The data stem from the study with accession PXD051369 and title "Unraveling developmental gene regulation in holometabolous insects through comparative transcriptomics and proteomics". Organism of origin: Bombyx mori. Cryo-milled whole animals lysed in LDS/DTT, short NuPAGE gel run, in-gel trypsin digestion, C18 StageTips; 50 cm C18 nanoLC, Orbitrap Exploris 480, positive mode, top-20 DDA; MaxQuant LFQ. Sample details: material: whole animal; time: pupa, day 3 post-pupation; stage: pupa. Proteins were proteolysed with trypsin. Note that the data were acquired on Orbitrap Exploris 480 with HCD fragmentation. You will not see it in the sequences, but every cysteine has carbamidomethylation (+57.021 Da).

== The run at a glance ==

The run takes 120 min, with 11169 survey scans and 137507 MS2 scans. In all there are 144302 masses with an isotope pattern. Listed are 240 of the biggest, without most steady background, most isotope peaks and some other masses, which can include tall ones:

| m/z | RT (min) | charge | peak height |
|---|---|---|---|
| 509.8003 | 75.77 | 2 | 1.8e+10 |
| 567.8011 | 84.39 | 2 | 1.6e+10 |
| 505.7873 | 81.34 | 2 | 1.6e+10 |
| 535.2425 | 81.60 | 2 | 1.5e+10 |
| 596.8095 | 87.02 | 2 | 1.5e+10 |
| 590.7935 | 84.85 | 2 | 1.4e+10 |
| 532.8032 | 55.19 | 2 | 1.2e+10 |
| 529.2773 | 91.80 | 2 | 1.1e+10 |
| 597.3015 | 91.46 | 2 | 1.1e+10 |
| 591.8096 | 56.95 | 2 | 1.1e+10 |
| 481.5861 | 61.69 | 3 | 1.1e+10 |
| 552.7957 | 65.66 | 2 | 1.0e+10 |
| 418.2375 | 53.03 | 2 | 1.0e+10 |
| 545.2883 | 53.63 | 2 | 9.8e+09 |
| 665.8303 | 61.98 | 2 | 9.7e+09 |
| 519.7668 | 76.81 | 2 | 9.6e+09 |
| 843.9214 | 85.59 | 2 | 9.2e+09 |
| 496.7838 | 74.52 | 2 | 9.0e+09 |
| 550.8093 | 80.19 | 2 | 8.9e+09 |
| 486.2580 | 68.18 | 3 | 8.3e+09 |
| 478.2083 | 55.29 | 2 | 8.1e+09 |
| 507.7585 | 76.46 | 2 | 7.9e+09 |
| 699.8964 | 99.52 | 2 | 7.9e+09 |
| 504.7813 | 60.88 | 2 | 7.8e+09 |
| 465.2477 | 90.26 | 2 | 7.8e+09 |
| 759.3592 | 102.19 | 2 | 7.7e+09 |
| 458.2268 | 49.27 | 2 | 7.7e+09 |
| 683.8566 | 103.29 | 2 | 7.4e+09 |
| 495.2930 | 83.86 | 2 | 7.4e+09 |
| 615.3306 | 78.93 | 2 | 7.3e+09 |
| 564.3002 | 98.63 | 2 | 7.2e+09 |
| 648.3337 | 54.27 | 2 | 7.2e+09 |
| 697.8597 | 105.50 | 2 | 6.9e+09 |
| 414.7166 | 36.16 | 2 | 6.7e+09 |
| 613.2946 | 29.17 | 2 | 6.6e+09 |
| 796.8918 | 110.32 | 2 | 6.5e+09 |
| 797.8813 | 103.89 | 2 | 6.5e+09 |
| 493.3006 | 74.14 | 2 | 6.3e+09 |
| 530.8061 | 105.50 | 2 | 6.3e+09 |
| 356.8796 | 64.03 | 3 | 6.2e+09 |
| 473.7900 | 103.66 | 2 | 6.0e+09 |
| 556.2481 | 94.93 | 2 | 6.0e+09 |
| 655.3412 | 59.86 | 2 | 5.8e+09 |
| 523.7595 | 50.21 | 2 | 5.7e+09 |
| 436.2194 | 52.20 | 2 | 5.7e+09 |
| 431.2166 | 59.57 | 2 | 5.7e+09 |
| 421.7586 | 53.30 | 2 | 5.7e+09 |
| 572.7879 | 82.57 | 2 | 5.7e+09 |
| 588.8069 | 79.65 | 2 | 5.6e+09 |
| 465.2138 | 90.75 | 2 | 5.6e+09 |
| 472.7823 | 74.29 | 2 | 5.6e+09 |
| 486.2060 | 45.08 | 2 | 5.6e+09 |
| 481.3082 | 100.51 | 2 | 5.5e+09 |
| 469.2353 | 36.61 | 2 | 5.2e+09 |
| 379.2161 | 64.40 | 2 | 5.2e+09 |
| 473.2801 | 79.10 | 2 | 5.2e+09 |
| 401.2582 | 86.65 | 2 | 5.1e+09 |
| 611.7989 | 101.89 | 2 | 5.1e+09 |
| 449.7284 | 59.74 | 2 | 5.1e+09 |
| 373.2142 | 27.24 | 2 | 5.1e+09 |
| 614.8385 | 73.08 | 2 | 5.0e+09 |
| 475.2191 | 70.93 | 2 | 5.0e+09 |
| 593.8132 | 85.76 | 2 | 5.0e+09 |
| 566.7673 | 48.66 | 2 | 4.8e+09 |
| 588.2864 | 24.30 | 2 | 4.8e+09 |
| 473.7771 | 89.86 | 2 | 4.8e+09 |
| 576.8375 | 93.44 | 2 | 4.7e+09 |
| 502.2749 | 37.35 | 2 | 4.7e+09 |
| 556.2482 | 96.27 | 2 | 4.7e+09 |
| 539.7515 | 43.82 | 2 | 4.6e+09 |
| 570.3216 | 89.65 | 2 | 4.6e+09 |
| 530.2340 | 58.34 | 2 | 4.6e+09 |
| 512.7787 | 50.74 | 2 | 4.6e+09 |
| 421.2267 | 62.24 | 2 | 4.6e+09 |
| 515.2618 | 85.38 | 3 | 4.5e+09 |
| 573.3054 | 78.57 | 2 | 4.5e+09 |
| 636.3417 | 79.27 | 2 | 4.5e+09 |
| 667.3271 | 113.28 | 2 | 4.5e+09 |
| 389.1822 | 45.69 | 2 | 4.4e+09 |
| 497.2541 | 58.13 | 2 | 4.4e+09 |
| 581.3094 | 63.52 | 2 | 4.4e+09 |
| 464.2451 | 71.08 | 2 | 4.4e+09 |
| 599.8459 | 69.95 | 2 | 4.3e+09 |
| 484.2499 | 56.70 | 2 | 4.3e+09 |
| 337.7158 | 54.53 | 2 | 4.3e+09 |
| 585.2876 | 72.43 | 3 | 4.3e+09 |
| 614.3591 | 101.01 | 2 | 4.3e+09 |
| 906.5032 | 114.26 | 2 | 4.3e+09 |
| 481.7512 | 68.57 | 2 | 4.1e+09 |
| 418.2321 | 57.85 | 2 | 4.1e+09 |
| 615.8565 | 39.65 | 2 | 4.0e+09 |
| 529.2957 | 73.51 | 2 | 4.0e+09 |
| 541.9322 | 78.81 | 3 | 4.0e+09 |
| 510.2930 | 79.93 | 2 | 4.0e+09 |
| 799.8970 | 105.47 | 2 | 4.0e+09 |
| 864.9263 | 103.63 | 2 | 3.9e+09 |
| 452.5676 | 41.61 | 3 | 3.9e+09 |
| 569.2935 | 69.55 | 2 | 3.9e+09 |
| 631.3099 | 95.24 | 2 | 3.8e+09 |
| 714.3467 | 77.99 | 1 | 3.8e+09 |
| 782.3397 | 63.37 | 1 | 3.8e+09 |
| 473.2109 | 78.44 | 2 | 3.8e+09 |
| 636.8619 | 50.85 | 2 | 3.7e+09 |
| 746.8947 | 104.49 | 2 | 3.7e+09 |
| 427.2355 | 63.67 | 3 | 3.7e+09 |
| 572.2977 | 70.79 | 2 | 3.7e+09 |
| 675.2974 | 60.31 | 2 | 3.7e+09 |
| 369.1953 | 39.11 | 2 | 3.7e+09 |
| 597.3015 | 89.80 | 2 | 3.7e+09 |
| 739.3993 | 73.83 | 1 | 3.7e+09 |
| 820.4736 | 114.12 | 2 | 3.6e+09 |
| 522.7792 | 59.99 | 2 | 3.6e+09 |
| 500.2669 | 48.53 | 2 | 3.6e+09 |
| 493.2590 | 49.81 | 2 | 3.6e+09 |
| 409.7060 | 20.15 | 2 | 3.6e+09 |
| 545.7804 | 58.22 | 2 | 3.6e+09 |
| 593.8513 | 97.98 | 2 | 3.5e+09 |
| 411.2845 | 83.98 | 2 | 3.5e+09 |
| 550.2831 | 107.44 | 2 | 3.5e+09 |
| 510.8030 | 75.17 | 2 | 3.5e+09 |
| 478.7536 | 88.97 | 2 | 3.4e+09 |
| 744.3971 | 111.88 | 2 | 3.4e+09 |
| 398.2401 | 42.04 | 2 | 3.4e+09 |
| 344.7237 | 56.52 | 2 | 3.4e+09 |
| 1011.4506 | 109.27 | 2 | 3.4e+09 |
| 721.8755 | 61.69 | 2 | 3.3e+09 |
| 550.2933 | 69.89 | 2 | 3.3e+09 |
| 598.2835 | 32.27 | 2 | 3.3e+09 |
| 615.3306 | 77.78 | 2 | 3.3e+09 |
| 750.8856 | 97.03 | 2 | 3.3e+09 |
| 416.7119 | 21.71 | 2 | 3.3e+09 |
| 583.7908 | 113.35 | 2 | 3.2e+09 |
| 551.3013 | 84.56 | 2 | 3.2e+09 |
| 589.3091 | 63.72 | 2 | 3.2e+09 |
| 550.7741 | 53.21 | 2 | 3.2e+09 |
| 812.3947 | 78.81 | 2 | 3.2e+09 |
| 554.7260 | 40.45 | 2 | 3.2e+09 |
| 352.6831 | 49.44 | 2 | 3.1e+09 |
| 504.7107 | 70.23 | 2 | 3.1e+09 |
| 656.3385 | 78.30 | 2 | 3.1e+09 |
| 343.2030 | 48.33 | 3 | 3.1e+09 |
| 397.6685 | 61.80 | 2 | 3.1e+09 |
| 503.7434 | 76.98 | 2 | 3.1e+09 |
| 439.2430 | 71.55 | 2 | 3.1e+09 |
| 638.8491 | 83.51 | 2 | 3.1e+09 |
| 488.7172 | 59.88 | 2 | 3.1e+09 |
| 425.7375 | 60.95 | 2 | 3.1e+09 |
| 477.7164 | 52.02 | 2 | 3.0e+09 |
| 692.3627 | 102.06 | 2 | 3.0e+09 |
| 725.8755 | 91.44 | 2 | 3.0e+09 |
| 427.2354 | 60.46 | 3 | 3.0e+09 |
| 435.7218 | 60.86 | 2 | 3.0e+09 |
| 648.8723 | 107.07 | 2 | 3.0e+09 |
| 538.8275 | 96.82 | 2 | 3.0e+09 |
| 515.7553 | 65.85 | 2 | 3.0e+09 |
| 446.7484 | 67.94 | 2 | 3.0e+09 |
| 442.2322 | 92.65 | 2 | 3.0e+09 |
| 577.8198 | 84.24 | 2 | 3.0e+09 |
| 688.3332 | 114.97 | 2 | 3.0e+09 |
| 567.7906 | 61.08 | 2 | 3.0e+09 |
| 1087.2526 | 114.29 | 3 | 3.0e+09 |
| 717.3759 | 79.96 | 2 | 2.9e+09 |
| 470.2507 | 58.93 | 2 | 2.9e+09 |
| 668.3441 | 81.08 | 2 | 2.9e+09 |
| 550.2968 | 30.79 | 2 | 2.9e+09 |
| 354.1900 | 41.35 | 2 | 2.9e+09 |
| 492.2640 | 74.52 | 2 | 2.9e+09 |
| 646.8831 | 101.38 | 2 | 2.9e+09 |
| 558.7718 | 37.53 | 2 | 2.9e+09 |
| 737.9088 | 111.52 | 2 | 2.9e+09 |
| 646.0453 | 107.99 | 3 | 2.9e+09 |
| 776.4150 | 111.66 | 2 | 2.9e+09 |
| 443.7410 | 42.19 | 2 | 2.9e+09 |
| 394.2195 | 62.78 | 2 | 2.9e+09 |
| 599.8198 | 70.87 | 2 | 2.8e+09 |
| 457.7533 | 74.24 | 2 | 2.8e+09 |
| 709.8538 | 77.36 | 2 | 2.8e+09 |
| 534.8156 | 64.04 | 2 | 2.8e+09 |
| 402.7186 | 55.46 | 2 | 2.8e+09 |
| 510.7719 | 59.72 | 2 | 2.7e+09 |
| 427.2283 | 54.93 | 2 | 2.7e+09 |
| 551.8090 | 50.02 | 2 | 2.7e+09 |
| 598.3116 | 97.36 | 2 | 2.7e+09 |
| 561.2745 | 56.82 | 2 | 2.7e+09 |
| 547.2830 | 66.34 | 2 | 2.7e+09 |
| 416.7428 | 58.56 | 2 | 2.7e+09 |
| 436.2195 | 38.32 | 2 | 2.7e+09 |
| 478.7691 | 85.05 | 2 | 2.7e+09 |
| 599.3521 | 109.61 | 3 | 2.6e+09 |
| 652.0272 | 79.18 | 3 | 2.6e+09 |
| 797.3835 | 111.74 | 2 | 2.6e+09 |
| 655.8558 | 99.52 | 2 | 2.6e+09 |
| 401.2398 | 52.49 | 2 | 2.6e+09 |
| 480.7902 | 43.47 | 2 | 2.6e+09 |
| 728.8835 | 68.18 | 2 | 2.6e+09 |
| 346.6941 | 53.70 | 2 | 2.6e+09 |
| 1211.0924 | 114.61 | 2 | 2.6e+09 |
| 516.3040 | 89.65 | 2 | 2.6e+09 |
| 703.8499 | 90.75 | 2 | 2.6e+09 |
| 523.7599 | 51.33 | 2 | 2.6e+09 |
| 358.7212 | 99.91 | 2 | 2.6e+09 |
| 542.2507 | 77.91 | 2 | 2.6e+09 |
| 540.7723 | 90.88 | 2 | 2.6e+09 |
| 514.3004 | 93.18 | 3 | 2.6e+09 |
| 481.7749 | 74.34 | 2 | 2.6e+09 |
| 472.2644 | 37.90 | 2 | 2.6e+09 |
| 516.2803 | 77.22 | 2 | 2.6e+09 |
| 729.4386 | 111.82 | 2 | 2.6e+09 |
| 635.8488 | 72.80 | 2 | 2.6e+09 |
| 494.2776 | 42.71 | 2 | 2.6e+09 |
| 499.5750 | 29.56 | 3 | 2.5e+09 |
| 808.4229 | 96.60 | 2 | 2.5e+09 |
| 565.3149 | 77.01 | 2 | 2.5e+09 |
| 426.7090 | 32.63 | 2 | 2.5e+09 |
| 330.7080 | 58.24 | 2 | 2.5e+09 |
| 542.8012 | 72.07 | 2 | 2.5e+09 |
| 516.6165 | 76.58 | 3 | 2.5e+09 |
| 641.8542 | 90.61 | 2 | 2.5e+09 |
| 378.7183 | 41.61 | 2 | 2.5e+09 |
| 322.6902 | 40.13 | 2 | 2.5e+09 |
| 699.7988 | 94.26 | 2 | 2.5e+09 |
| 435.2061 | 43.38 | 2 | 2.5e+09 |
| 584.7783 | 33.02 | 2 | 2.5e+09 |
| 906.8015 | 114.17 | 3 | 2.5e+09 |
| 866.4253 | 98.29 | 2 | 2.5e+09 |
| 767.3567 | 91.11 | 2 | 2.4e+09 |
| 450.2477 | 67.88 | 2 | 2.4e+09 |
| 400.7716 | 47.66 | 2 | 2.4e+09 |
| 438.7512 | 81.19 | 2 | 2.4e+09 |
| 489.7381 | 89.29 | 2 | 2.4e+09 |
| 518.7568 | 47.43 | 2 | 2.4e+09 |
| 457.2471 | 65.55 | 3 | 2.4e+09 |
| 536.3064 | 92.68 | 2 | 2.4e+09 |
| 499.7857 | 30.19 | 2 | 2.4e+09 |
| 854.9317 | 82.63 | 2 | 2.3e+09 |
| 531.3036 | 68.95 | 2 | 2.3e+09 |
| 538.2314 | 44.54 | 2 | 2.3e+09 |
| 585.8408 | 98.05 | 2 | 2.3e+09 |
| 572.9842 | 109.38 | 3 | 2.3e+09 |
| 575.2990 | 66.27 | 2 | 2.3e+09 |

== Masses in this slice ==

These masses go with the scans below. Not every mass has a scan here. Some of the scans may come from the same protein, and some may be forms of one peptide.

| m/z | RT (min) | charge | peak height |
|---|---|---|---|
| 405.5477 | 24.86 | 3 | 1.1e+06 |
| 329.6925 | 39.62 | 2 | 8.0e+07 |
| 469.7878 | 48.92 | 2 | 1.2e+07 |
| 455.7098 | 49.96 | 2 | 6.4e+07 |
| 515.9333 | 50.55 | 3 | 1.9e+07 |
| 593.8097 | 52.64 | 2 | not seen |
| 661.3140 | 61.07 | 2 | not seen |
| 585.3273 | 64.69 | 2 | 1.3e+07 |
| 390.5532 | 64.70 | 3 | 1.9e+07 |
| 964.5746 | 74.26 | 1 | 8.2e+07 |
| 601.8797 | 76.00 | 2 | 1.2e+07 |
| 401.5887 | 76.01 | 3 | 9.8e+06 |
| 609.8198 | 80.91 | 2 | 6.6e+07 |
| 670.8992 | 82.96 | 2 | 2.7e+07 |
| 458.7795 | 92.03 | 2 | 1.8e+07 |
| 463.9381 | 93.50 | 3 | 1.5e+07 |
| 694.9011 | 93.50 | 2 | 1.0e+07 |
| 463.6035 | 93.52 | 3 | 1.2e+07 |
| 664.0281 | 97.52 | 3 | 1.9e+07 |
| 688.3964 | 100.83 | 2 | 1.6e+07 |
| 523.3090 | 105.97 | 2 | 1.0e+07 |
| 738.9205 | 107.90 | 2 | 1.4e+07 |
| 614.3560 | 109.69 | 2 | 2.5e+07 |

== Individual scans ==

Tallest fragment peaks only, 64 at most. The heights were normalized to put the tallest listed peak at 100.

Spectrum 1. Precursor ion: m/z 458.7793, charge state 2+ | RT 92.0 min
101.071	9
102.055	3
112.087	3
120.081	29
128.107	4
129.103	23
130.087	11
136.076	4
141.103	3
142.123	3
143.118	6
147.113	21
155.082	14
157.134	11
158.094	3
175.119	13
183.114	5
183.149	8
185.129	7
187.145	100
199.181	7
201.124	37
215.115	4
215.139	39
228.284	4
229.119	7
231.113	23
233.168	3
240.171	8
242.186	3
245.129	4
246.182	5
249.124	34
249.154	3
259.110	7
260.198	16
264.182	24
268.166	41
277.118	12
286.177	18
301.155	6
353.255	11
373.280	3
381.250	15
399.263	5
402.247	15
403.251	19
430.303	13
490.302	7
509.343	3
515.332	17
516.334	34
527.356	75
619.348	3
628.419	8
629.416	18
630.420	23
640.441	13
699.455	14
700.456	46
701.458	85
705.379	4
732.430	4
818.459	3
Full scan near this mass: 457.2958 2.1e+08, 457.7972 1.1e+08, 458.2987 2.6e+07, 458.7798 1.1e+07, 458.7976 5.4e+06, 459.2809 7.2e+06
Sequences that fit:
#1 EFLPGILK 0.95
From: Protein halfway (A0A8R1WFI7)
Interpreted peaks:
- y1, 147.113
- y2, 260.198
- y3, 373.280
- y4, 430.303
- y5, 527.356
- y5(2+), 264.182
- y6, 640.441
- b2, 277.118
- y1-H2O, 129.103
- y1-NH3, 130.087
- y2-H2O, 242.186
- b2-H2O, 259.110
- a1, 102.055
- a2, 249.124
- int LPG, 268.166
- int LPGI, 381.250
- immonium F, 120.081
Likely co-fragmented peptide: TLAILGLGR, 2+, precursor 457.30. Ions: y1 175.119, b2 215.139, b3 286.177, b4 399.263, y4 402.247, y5 515.332, y6 628.419, y7 699.455

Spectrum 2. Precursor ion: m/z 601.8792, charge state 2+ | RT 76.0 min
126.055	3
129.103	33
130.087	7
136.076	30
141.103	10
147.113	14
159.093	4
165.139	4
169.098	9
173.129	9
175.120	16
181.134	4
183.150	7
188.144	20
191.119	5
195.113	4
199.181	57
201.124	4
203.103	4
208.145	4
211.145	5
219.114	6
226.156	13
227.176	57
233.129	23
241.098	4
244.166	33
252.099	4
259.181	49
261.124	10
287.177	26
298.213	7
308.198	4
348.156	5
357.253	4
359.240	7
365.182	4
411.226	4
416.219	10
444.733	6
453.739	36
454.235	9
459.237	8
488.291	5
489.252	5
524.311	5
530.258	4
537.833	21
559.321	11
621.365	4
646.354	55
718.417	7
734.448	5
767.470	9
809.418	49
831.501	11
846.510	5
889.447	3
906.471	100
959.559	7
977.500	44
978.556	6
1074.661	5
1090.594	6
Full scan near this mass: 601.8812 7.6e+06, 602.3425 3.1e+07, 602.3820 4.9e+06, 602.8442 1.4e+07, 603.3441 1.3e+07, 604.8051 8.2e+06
Sequences that fit:
#1 KPPLPDVVLPK 0.90
From: 4-nitrophenylphosphatase (A0A8R1WQR9)
Interpreted peaks:
- y1, 147.113
- y2, 244.166
- y3, 357.253
- y7, 767.470
- y10, 1074.661
- y10(2+), 537.833
- b2, 226.156
- b8, 846.510
- y1-H2O, 129.103
- y1-NH3, 130.087
- b2-H2O, 208.145
Likely co-fragmented peptide: ILAPYSAEALR, 2+, precursor 602.34. Ions: y1 175.120, b2 227.176, b3 298.213, y3 359.240, y5 559.321, y6 646.354, y7 809.418, y8 906.471, y10 1090.594

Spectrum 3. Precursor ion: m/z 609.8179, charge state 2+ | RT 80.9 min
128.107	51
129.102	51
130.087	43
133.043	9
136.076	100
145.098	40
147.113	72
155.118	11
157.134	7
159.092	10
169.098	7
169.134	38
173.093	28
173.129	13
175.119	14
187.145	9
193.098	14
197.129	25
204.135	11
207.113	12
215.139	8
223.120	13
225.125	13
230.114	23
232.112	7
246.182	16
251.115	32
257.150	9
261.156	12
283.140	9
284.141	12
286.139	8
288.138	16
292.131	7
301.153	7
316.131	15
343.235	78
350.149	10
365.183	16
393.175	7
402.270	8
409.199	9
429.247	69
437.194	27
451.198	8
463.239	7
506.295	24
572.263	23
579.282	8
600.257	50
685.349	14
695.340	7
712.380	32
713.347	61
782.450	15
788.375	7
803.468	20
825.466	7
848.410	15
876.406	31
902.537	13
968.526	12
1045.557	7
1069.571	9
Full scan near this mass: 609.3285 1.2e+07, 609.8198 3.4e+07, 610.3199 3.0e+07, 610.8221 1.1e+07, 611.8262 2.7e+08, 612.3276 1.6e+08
Sequences that fit:
#1 TAGYLPWPANK isolated at M+1 0.90
From: Protein halfway (A0A8R1WFI7)
Interpreted peaks:
- y1, 147.113
- y2, 261.156
- y4, 429.247
- y6, 712.380
- y7, 825.466
- y9, 1045.557
- b2, 173.093
- b3, 230.114
- b4, 393.175
- y1-H2O, 129.102
- y1-NH3, 130.087
- a2, 145.098
- a4, 365.183
- int PAN, 283.140
- int AGY, 292.131
- immonium Y, 136.076
- immonium W, 159.092

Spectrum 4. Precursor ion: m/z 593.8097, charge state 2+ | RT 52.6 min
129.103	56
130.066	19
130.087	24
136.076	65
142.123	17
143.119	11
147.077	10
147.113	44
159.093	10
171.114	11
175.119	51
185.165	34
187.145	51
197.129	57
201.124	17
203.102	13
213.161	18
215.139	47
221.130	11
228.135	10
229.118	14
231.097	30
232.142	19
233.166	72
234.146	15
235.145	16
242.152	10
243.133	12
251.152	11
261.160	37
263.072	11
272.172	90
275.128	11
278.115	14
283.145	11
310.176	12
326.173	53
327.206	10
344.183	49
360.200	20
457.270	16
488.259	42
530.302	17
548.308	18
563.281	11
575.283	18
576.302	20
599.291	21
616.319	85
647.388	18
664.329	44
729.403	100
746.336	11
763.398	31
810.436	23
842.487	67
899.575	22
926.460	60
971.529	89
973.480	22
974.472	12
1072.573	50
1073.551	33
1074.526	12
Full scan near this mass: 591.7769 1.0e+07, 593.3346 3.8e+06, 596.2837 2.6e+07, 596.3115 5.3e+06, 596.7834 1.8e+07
Sequences that fit:
#1 IFYVTNNSTK 0.99
From: 4-nitrophenylphosphatase (A0A8R1WQR9)
Interpreted peaks:
- y1, 147.113
- y5, 563.281
- y6, 664.329
- y7, 763.398
- y8, 926.460
- b2, 261.160
- y1-H2O, 129.103
- y1-NH3, 130.087
- a2, 233.166
- immonium Y, 136.076

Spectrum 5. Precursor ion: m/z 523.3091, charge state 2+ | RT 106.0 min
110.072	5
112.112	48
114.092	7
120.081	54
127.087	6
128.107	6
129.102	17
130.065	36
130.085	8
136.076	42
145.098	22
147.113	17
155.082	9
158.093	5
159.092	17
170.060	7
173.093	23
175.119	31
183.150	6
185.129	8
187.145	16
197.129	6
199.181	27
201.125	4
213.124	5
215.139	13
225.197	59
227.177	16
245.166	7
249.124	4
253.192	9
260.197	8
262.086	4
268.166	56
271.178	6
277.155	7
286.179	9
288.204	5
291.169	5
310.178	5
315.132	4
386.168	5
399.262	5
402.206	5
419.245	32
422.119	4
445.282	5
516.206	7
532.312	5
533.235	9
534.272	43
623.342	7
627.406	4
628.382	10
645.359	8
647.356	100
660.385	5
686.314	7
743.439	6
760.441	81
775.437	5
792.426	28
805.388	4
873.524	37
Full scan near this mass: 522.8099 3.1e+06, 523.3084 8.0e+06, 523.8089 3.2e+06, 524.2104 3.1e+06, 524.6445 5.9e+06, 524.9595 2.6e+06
Sequences that fit:
#1 ATLLIDMLR 0.99
From: Protein arginine methyltransferase NDUFAF7 (A0A8R2AKL0)
Interpreted peaks:
- y1, 175.119
- y2, 288.204
- y3, 419.245
- y4, 534.272
- y5, 647.356
- y6, 760.441
- y7, 873.524
- b2, 173.093
- b3, 286.179
- b4, 399.262
- y1-NH3, 158.093
- y2-NH3, 271.178
- b2-H2O, 155.082
- b3-H2O, 268.166
- a2, 145.098
- int TL-CO, 187.145
- int TL-H2O, 197.129
- int LL-CO, 199.181
- int TL, 215.139
- int LL, 227.177

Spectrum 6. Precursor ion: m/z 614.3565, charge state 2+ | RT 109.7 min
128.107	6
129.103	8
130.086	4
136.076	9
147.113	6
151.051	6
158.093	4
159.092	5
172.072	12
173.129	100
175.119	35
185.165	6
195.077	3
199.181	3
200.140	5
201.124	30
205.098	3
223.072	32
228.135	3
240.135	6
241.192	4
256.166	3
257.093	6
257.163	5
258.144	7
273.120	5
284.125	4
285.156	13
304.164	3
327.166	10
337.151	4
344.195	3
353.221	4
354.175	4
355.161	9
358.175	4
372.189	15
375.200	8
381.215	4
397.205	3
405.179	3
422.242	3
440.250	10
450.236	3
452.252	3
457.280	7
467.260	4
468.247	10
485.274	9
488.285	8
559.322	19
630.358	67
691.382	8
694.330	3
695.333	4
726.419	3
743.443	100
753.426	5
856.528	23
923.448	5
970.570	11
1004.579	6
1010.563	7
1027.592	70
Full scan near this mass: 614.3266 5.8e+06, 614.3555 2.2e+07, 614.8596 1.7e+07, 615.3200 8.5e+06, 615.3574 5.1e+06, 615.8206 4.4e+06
Sequences that fit:
#1 SIGNIIAALAER 0.99
From: Sulfatase N-terminal domain-containing protein (A0A8R2C4Y6)
Interpreted peaks:
- y1, 175.119
- y2, 304.164
- y3, 375.200
- y4, 488.285
- y5, 559.322
- y6, 630.358
- y7, 743.443
- y8, 856.528
- y9, 970.570
- y10, 1027.592
- b2, 201.124
- b3, 258.144
- b4, 372.189
- b5, 485.274
- y1-NH3, 158.093
- y3-NH3, 358.175
- y7-NH3, 726.419
- y10-NH3, 1010.563
- b3-H2O, 240.135
- b4-H2O, 354.175
- b4-NH3, 355.161
- b5-H2O, 467.260
- b5-NH3, 468.247
- a2, 173.129
- a4, 344.195
- a5, 457.280
- int GN, 172.072
- int NI-CO, 200.140
- int NI, 228.135
- int IAA, 256.166
- int IGN, 285.156

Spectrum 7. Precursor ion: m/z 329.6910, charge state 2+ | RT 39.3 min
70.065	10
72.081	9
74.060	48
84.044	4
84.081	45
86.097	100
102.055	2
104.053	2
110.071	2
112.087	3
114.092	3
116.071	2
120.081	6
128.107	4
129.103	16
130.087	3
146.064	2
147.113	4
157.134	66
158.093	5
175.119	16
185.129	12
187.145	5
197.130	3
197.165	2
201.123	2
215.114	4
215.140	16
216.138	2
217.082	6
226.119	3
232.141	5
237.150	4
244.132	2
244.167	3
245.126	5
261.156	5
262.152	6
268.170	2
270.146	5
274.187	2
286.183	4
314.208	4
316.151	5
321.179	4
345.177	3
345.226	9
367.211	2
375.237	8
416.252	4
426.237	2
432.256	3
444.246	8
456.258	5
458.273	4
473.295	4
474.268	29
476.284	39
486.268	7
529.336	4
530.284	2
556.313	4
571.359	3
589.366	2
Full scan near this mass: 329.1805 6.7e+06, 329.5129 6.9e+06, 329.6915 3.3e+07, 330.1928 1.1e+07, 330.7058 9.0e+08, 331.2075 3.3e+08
Sequences that fit:
#1 TVPAGGR isolated at M+1 0.55
#2 anything else 0.45
From: Regulating synaptic membrane exocytosis protein 2 (A0A8R2R1X2), if the peptide is right
Interpreted peaks:
- y1, 175.119
- y2, 232.141
- b2, 201.123
- b5, 426.237
- y1-NH3, 158.093
- y2-NH3, 215.114
- a1, 74.060
- immonium P, 70.065
- immonium V, 72.081
- immonium R-NH3, 112.087

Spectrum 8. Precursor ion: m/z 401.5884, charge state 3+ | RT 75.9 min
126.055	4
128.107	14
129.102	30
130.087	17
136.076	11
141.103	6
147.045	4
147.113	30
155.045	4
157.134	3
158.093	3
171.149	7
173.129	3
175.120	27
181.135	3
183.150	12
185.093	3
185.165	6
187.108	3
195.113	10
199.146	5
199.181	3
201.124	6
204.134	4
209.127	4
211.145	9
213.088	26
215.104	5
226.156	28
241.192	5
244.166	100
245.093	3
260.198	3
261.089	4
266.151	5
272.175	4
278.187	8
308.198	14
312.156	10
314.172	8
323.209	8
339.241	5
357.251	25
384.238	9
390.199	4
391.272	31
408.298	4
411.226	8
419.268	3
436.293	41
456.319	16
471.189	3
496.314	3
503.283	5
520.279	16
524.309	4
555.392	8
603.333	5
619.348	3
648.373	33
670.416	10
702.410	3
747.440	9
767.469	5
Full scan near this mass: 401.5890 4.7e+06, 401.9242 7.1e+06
Same neutral mass as scan 2, in a different charge state and at about the same time. The peaks in common include scan 2's b2, y1, y2, y3 and y7.
Sequences that fit:
#1 KPPLPDVVLPK 0.99
From: 4-nitrophenylphosphatase (A0A8R1WQR9)
Interpreted peaks:
- y1, 147.113
- y2, 244.166
- y3, 357.251
- y4, 456.319
- y5, 555.392
- y6, 670.416
- y7, 767.469
- y7(2+), 384.238
- b2, 226.156
- b3, 323.209
- b4, 436.293
- b6, 648.373
- b7, 747.440
- y1-H2O, 129.102
- y1-NH3, 130.087
- y3-H2O, 339.241
- b2-NH3, 209.127
- b4-NH3, 419.268
- a4, 408.298
- int VV-CO, 171.149
- int PL-CO, 183.150
- int PD-CO, 185.093
- int DV-CO, 187.108
- int PP, 195.113
- int VV, 199.146
- int PL, 211.145
- int PD, 213.088
- int DV, 215.104
- int PPL, 308.198
- int PDV, 312.156
- int DVV, 314.172
- int PDVV, 411.226
- int PPLPD, 520.279
- int PDVVL, 524.309
- int PPLPDV, 619.348

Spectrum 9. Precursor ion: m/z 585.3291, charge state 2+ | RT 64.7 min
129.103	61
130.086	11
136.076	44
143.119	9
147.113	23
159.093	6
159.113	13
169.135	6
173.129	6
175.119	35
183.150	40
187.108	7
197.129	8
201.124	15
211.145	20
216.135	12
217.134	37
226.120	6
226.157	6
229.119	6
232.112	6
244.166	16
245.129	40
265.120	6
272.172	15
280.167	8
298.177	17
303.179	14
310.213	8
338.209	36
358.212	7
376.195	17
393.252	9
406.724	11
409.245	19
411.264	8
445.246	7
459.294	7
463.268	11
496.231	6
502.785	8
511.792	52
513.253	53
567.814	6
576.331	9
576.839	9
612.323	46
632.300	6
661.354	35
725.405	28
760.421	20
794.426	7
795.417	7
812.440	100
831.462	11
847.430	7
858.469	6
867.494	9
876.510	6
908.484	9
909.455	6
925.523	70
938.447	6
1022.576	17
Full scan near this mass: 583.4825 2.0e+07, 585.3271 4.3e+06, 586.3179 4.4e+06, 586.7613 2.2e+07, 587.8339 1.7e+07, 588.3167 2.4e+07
Sequences that fit:
#1 FPLSLVHSNR 0.90
From: Protein halfway (A0A8R1WFI7)
Interpreted peaks:
- y1, 175.119
- y3, 376.195
- y4, 513.253
- y5, 612.323
- y6, 725.405
- y7, 812.440
- y7(2+), 406.724
- y8, 925.523
- y8(2+), 463.268
- y9, 1022.576
- y9(2+), 511.792
- b2, 245.129
- b3, 358.212
- b4, 445.246
- y4-NH3, 496.231
- y7-H2O, 794.426
- y7-NH3, 795.417
- y9-H2O(2+), 502.785
- a2, 217.134
- int LS-CO, 173.129
- int PL-CO, 183.150
- int LS, 201.124
- int PL, 211.145
- int PLS-H2O, 280.167
- int PLS, 298.177
- int PLSL, 411.264

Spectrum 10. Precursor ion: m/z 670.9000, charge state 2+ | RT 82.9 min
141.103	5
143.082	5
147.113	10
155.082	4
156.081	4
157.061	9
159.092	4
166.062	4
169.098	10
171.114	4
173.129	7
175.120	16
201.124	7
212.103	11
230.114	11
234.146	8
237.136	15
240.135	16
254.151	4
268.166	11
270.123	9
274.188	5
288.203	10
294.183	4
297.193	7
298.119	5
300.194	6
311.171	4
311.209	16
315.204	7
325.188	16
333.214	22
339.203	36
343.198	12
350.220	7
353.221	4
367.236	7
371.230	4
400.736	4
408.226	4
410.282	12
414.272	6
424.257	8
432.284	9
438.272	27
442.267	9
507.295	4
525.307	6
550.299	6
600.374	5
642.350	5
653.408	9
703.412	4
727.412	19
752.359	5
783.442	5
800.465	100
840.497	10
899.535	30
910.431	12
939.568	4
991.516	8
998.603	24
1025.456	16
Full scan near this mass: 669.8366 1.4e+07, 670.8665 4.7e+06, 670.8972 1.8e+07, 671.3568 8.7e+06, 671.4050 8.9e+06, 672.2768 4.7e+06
Sequences that fit:
#1 AASIVVPGTGTLVR 0.99
From: 4-nitrophenylphosphatase (A0A8R1WQR9)
Interpreted peaks:
- y1, 175.120
- y2, 274.188
- y7, 703.412
- y8, 800.465
- y8(2+), 400.736
- y9, 899.535
- y10, 998.603
- b2, 143.082
- b3, 230.114
- b4, 343.198
- b5, 442.267
- y8-NH3, 783.442
- b3-H2O, 212.103
- b4-H2O, 325.188
- b5-H2O, 424.257
- a4, 315.204
- a5, 414.272
- int VPG, 254.151
- int SIV, 300.194
- int VVPG, 353.221
- int ASIV, 371.230

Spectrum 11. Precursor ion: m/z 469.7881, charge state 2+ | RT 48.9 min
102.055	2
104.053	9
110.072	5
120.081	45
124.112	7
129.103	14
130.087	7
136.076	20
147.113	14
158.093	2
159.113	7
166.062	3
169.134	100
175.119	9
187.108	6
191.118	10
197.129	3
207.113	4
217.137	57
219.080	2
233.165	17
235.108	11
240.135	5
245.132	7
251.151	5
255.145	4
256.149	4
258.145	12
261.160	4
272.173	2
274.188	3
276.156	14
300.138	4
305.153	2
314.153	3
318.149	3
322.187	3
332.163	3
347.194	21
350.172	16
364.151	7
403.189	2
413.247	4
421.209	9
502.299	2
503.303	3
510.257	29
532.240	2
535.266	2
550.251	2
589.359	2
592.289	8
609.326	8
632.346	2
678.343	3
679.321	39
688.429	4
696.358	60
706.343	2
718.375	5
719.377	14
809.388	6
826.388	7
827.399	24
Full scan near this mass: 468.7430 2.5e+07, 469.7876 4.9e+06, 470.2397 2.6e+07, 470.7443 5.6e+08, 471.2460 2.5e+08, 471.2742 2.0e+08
Sequences that fit:
#1 LHVLLSEK 0.90
From: Nudix hydrolase domain-containing protein (A0A8R2HQP4)
Interpreted peaks:
- y1, 147.113
- y2, 276.156
- y5, 589.359
- y6, 688.429
- y7(2+), 413.247
- b2, 251.151
- y1-H2O, 129.103
- y1-NH3, 130.087
- y2-H2O, 258.145
- immonium E, 102.055
- immonium H, 110.072

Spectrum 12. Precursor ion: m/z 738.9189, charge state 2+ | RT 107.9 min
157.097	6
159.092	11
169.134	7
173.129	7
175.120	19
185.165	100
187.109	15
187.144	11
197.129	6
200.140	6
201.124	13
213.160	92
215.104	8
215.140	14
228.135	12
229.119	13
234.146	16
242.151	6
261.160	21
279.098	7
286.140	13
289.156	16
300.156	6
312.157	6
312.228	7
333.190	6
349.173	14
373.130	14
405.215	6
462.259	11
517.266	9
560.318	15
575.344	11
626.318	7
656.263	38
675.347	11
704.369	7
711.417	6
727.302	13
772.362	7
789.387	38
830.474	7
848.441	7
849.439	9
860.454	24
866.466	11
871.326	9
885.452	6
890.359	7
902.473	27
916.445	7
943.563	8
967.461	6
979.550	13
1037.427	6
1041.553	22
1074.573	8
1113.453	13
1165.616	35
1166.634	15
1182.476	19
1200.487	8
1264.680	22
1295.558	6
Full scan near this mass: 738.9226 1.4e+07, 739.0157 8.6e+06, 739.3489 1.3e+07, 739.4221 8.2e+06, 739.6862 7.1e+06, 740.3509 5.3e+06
Sequences that fit:
#1 VLVGELQYLIDSK 0.99
From: Sulfatase N-terminal domain-containing protein (A0A8R2C4Y6)
Interpreted peaks:
- y2, 234.146
- y3, 349.173
- y4, 462.259
- y5, 575.344
- y7, 866.466
- y8, 979.550
- y10, 1165.616
- y11, 1264.680
- b2, 213.160
- b3, 312.228
- y7-NH3, 849.439
- a2, 185.165
- int VGE, 286.140
- int GEL, 300.156
- int LQY, 405.215

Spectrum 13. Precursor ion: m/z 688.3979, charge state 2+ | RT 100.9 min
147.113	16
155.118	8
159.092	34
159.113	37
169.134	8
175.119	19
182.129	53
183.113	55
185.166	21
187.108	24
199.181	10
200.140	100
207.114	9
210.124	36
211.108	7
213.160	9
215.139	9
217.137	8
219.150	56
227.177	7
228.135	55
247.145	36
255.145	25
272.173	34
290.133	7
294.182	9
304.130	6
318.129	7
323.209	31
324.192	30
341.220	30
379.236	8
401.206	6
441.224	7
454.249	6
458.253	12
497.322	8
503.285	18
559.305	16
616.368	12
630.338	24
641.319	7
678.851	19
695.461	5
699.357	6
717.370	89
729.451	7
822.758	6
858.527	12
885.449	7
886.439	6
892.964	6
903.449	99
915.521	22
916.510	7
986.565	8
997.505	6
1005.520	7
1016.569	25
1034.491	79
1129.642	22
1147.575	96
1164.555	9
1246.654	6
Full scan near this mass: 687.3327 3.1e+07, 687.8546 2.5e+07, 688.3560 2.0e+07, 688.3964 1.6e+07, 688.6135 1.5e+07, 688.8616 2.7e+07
Sequences that fit:
#1 FVLTGEIIGGELK 0.99
From: Nudix hydrolase domain-containing protein (A0A8R2HQP4)
Interpreted peaks:
- y1, 147.113
- y5, 503.285
- y6, 616.368
- y7, 729.451
- y9, 915.521
- y10, 1016.569
- y11, 1129.642
- b2, 247.145
- a2, 219.150
Likely co-fragmented peptide: QVLMWSATWPR, 2+, precursor 687.85. Ions: y1 175.119, b2 228.135, y2 272.173, b3 341.220, y3 458.253, y5 630.338, y6 717.370, y7 903.449, y8 1034.491, y9 1147.575

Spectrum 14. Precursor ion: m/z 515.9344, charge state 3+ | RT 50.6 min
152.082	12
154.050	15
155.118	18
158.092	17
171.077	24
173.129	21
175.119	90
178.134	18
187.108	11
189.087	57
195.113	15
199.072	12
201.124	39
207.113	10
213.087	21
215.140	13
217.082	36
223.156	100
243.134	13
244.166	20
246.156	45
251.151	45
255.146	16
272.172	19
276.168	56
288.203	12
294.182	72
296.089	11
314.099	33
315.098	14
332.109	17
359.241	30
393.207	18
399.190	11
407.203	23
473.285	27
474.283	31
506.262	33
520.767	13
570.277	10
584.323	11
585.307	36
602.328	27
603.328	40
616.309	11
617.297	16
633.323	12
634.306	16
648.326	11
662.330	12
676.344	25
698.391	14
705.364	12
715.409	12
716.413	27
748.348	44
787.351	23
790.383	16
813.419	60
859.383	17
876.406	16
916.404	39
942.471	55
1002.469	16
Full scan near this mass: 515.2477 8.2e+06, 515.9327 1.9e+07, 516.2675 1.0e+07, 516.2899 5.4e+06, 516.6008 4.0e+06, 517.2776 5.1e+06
Sequences that fit:
#1 HIGVGPDHVQPDFK 0.90
From: 4-nitrophenylphosphatase (A0A8R1WQR9)
Interpreted peaks:
- y2, 294.182
- y4, 506.262
- y10(2+), 570.277
- y12(2+), 648.326
- b2, 251.151
- b7, 676.344
- b8(2+), 407.203
- b10(2+), 520.767
- y5-H2O, 616.309
- y5-NH3, 617.297
- a2, 223.156

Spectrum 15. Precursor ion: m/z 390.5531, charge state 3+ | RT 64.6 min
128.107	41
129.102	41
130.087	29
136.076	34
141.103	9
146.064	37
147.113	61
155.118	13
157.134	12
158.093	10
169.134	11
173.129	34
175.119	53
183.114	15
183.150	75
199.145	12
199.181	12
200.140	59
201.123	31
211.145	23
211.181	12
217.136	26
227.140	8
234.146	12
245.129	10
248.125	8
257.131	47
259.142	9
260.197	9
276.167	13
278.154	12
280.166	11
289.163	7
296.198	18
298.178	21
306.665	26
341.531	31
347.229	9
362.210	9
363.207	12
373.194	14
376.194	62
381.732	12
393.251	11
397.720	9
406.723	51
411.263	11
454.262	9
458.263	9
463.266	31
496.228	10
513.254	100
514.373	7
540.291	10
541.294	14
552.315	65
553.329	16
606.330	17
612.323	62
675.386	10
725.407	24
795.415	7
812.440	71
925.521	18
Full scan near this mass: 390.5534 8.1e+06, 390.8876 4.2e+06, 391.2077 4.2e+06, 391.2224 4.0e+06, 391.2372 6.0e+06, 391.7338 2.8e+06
The same neutral mass as scan 9, in a different charge state and at about the same time. The peaks in common include scan 9's y3, y4, y5, y6, y7, y7(2+), y8 and y8(2+).
Sequences that fit:
#1 FPLSLVHSNR 0.99
From: Protein halfway (A0A8R1WFI7)
Interpreted peaks:
- y1, 175.119
- y2, 289.163
- y3, 376.194
- y4, 513.254
- y4(2+), 257.131
- y5, 612.323
- y5(2+), 306.665
- y6, 725.407
- y6(2+), 363.207
- y7, 812.440
- y7(2+), 406.723
- y8, 925.521
- y8(2+), 463.266
- y9(3+), 341.531
- b2, 245.129
- y1-NH3, 158.093
- y4-NH3, 496.228
- y4-H2O(2+), 248.125
- y7-NH3, 795.415
- y7-H2O(2+), 397.720
- y8-H2O(2+), 454.262
- a2, 217.136
- int LS-CO, 173.129
- int LS-H2O, 183.114
- int PL-CO, 183.150
- int LS, 201.123
- int PL, 211.145
- int PLS-H2O, 280.166
- int PLS, 298.178
- int PLSL, 411.263

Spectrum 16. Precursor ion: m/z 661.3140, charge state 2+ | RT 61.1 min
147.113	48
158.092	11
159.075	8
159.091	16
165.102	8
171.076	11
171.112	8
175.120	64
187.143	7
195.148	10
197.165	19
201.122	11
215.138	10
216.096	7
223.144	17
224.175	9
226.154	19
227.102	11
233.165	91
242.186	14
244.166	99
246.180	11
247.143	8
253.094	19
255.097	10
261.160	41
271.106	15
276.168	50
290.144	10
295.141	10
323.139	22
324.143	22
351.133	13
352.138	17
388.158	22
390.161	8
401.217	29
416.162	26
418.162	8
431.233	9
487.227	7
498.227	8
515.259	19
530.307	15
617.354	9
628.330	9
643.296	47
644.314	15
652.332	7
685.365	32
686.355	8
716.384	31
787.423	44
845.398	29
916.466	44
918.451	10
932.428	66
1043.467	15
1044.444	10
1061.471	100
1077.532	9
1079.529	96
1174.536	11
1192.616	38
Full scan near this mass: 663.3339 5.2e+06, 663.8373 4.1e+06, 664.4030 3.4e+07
Sequences that fit:
#1 FLESCGLNPER 0.99
From: 4-nitrophenylphosphatase (A0A8R1WQR9)
Interpreted peaks:
- y1, 175.120
- y3, 401.217
- y4, 515.259
- y6, 685.365
- y7, 845.398
- y8, 932.428
- y9, 1061.471
- b2, 261.160
- y1-NH3, 158.092
- y4-NH3, 498.227
- y9-H2O, 1043.467
- y9-NH3, 1044.444
- a2, 233.165

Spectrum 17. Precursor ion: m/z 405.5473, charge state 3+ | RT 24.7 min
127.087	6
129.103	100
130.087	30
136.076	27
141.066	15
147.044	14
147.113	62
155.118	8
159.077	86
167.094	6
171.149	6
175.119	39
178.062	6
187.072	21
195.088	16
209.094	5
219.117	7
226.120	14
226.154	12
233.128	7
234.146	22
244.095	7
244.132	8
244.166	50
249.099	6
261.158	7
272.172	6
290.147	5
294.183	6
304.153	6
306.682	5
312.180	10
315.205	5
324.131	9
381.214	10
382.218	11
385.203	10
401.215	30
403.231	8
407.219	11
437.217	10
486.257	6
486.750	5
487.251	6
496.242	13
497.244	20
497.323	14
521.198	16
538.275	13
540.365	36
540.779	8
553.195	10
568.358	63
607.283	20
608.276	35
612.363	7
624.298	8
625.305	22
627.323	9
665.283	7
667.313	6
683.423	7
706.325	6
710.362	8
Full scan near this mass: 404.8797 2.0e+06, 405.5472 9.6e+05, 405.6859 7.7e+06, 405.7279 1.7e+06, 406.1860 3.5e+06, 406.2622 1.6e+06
Sequences that fit: none found

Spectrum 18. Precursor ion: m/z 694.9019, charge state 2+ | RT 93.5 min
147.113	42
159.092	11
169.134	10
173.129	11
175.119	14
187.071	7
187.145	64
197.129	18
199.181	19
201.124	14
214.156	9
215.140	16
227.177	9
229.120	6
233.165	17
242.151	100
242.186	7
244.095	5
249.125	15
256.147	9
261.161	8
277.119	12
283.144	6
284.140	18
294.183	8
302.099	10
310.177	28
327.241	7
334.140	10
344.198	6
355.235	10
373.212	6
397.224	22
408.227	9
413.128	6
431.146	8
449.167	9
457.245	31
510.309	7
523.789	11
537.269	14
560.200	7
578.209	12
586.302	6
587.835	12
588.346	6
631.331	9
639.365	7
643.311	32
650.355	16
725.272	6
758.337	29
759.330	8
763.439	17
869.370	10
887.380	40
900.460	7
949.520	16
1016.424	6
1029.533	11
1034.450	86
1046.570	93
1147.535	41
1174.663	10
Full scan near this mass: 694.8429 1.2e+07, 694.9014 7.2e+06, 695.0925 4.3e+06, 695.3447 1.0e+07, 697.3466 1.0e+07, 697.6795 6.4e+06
Sequences that fit:
#1 TLKPWLLENFK 0.99
From: Protein halfway (A0A8R1WFI7)
Interpreted peaks:
- y1, 147.113
- y2, 294.183
- y3, 408.227
- y4, 537.269
- y5, 650.355
- y6, 763.439
- y7, 949.520
- y8, 1046.570
- y8(2+), 523.789
- y9, 1174.663
- y9(2+), 587.835
- b2, 215.140
- b2-H2O, 197.129
- a2, 187.145
- int PWL, 397.224
- int PWLL, 510.309
- immonium W, 159.092
Likely co-fragmented peptide: GAILFEDGEFYK, 2+, precursor 694.84. Ions: b3 242.151, y2 310.177, b4 355.235, y3 457.245, y5 643.311, y6 758.337, y7 887.380, y8 1034.450, y9 1147.535

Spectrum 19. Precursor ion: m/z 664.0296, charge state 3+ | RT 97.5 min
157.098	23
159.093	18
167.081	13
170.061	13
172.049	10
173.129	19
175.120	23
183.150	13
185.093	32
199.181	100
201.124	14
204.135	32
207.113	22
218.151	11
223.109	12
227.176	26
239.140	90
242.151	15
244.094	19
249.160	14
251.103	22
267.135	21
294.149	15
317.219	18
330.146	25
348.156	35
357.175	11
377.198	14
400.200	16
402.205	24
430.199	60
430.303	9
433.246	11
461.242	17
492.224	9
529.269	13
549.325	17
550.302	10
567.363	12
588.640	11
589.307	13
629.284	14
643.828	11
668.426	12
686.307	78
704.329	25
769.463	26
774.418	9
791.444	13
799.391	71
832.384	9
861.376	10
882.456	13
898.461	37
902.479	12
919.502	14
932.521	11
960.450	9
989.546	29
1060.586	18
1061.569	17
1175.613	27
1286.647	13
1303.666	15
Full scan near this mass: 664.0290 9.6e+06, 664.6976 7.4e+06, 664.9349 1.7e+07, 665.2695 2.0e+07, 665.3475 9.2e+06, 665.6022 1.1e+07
Sequences that fit:
#1 LLPSYLQDAGYTTHLLGK 0.99
From: Sulfatase N-terminal domain-containing protein (A0A8R2C4Y6)
Interpreted peaks:
- y2, 204.135
- y3, 317.219
- y4, 430.303
- y5, 567.363
- y7, 769.463
- y8, 932.521
- y9, 989.546
- y10, 1060.586
- y11, 1175.613
- y12, 1303.666
- y16(2+), 882.456
- y16(3+), 588.640
- b2, 227.176
- y12-NH3, 1286.647
- y12-NH3(2+), 643.828
- a2, 199.181
- int DAG, 244.094
- int PSY-H2O, 330.146
- int PSY, 348.156
- int LQD, 357.175
- int LPSY, 461.242
- int PSYLQD, 704.329

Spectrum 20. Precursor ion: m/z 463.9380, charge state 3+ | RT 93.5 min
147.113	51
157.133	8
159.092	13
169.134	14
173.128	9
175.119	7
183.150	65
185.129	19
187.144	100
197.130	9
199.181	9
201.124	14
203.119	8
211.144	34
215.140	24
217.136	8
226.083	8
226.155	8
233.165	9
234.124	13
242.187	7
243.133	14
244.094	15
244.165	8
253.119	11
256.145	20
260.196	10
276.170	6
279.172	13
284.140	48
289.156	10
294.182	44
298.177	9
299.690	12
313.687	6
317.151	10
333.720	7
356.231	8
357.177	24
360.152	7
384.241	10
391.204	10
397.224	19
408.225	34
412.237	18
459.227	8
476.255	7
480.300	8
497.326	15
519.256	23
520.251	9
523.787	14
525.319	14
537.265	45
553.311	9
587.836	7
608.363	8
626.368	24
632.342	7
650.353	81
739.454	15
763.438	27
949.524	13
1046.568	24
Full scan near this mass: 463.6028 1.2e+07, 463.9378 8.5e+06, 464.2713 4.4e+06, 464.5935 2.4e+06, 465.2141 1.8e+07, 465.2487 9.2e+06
Sequences that fit:
#1 TLKPWLLENFK isolated at M+1 0.99
From: Protein halfway (A0A8R1WFI7)
Interpreted peaks:
- y1, 147.113
- y2, 294.182
- y3, 408.225
- y4, 537.265
- y5, 650.353
- y6, 763.438
- y7, 949.524
- y8, 1046.568
- y8(2+), 523.787
- y9(2+), 587.836
- b2, 215.140
- b5, 626.368
- b5(2+), 313.687
- b6, 739.454
- y2-H2O, 276.170
- y4-H2O, 519.256
- y5-H2O, 632.342
- b2-H2O, 197.130
- b5-H2O, 608.363
- a2, 187.144
- int EN-H2O, 226.083
- int KP, 226.155
- int LK, 242.187
- int LE, 243.133
- int EN, 244.094
- int PW-CO, 256.145
- int PW, 284.140
- int LEN, 357.177
- int PWL, 397.224
- int KPW, 412.237
- int LKPW, 525.319
- immonium W, 159.092

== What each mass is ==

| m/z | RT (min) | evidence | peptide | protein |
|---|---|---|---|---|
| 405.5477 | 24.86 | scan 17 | not assigned | - |
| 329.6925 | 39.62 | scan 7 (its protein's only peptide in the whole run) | TVPAGGR isolated at M+1 (uncertain) | Regulating synaptic membrane exocytosis protein 2 (A0A8R2R1X2), if the peptide is right (rests on one peptide) |
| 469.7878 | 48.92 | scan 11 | LHVLLSEK | Nudix hydrolase domain-containing protein (A0A8R2HQP4) |
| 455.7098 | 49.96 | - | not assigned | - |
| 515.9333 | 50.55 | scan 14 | HIGVGPDHVQPDFK | 4-nitrophenylphosphatase (A0A8R1WQR9) |
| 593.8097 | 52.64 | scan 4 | IFYVTNNSTK | 4-nitrophenylphosphatase (A0A8R1WQR9) |
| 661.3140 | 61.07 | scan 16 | FLESCGLNPER | 4-nitrophenylphosphatase (A0A8R1WQR9) |
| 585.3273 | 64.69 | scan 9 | FPLSLVHSNR | Protein halfway (A0A8R1WFI7) |
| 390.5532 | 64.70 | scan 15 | FPLSLVHSNR | Protein halfway (A0A8R1WFI7) |
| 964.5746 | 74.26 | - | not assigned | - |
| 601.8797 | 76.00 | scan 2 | KPPLPDVVLPK | 4-nitrophenylphosphatase (A0A8R1WQR9) |
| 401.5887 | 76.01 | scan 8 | KPPLPDVVLPK | 4-nitrophenylphosphatase (A0A8R1WQR9) |
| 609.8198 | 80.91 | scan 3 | TAGYLPWPANK isolated at M+1 | Protein halfway (A0A8R1WFI7) |
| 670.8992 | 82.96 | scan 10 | AASIVVPGTGTLVR | 4-nitrophenylphosphatase (A0A8R1WQR9) |
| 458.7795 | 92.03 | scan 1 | EFLPGILK | Protein halfway (A0A8R1WFI7) |
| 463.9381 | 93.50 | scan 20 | TLKPWLLENFK isolated at M+1 | Protein halfway (A0A8R1WFI7) |
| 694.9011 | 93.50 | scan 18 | TLKPWLLENFK | Protein halfway (A0A8R1WFI7) |
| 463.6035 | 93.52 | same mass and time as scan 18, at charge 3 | TLKPWLLENFK | Protein halfway (A0A8R1WFI7) |
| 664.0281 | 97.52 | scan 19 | LLPSYLQDAGYTTHLLGK | Sulfatase N-terminal domain-containing protein (A0A8R2C4Y6) |
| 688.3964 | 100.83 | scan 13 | FVLTGEIIGGELK | Nudix hydrolase domain-containing protein (A0A8R2HQP4) |
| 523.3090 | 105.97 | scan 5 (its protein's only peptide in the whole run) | ATLLIDMLR | Protein arginine methyltransferase NDUFAF7 (A0A8R2AKL0) (rests on one peptide) |
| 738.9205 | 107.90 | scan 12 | VLVGELQYLIDSK | Sulfatase N-terminal domain-containing protein (A0A8R2C4Y6) |
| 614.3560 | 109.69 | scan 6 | SIGNIIAALAER | Sulfatase N-terminal domain-containing protein (A0A8R2C4Y6) |

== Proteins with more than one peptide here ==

- Scans 1, 3, 9, 15, 18 and 20: 4 peptides of Protein halfway (A0A8R1WFI7). These scans cover residues 98-105, 196-205, 417-427 and 490-500 of its 511 residues.
- Scans 2, 4, 8, 10, 14 and 16: 5 peptides of 4-nitrophenylphosphatase (A0A8R1WQR9). These scans cover residues 99-108, 168-181, 234-247, 270-280 and 323-333 of its 343 residues.
- Scans 6, 12 and 19: 3 peptides of Sulfatase N-terminal domain-containing protein (A0A8R2C4Y6). These scans cover residues 108-125, 258-269 and 557-569 of its 598 residues.
- Scans 11 and 13: 2 peptides of Nudix hydrolase domain-containing protein (A0A8R2HQP4). These scans cover residues 134-146 and 222-229 of its 332 residues.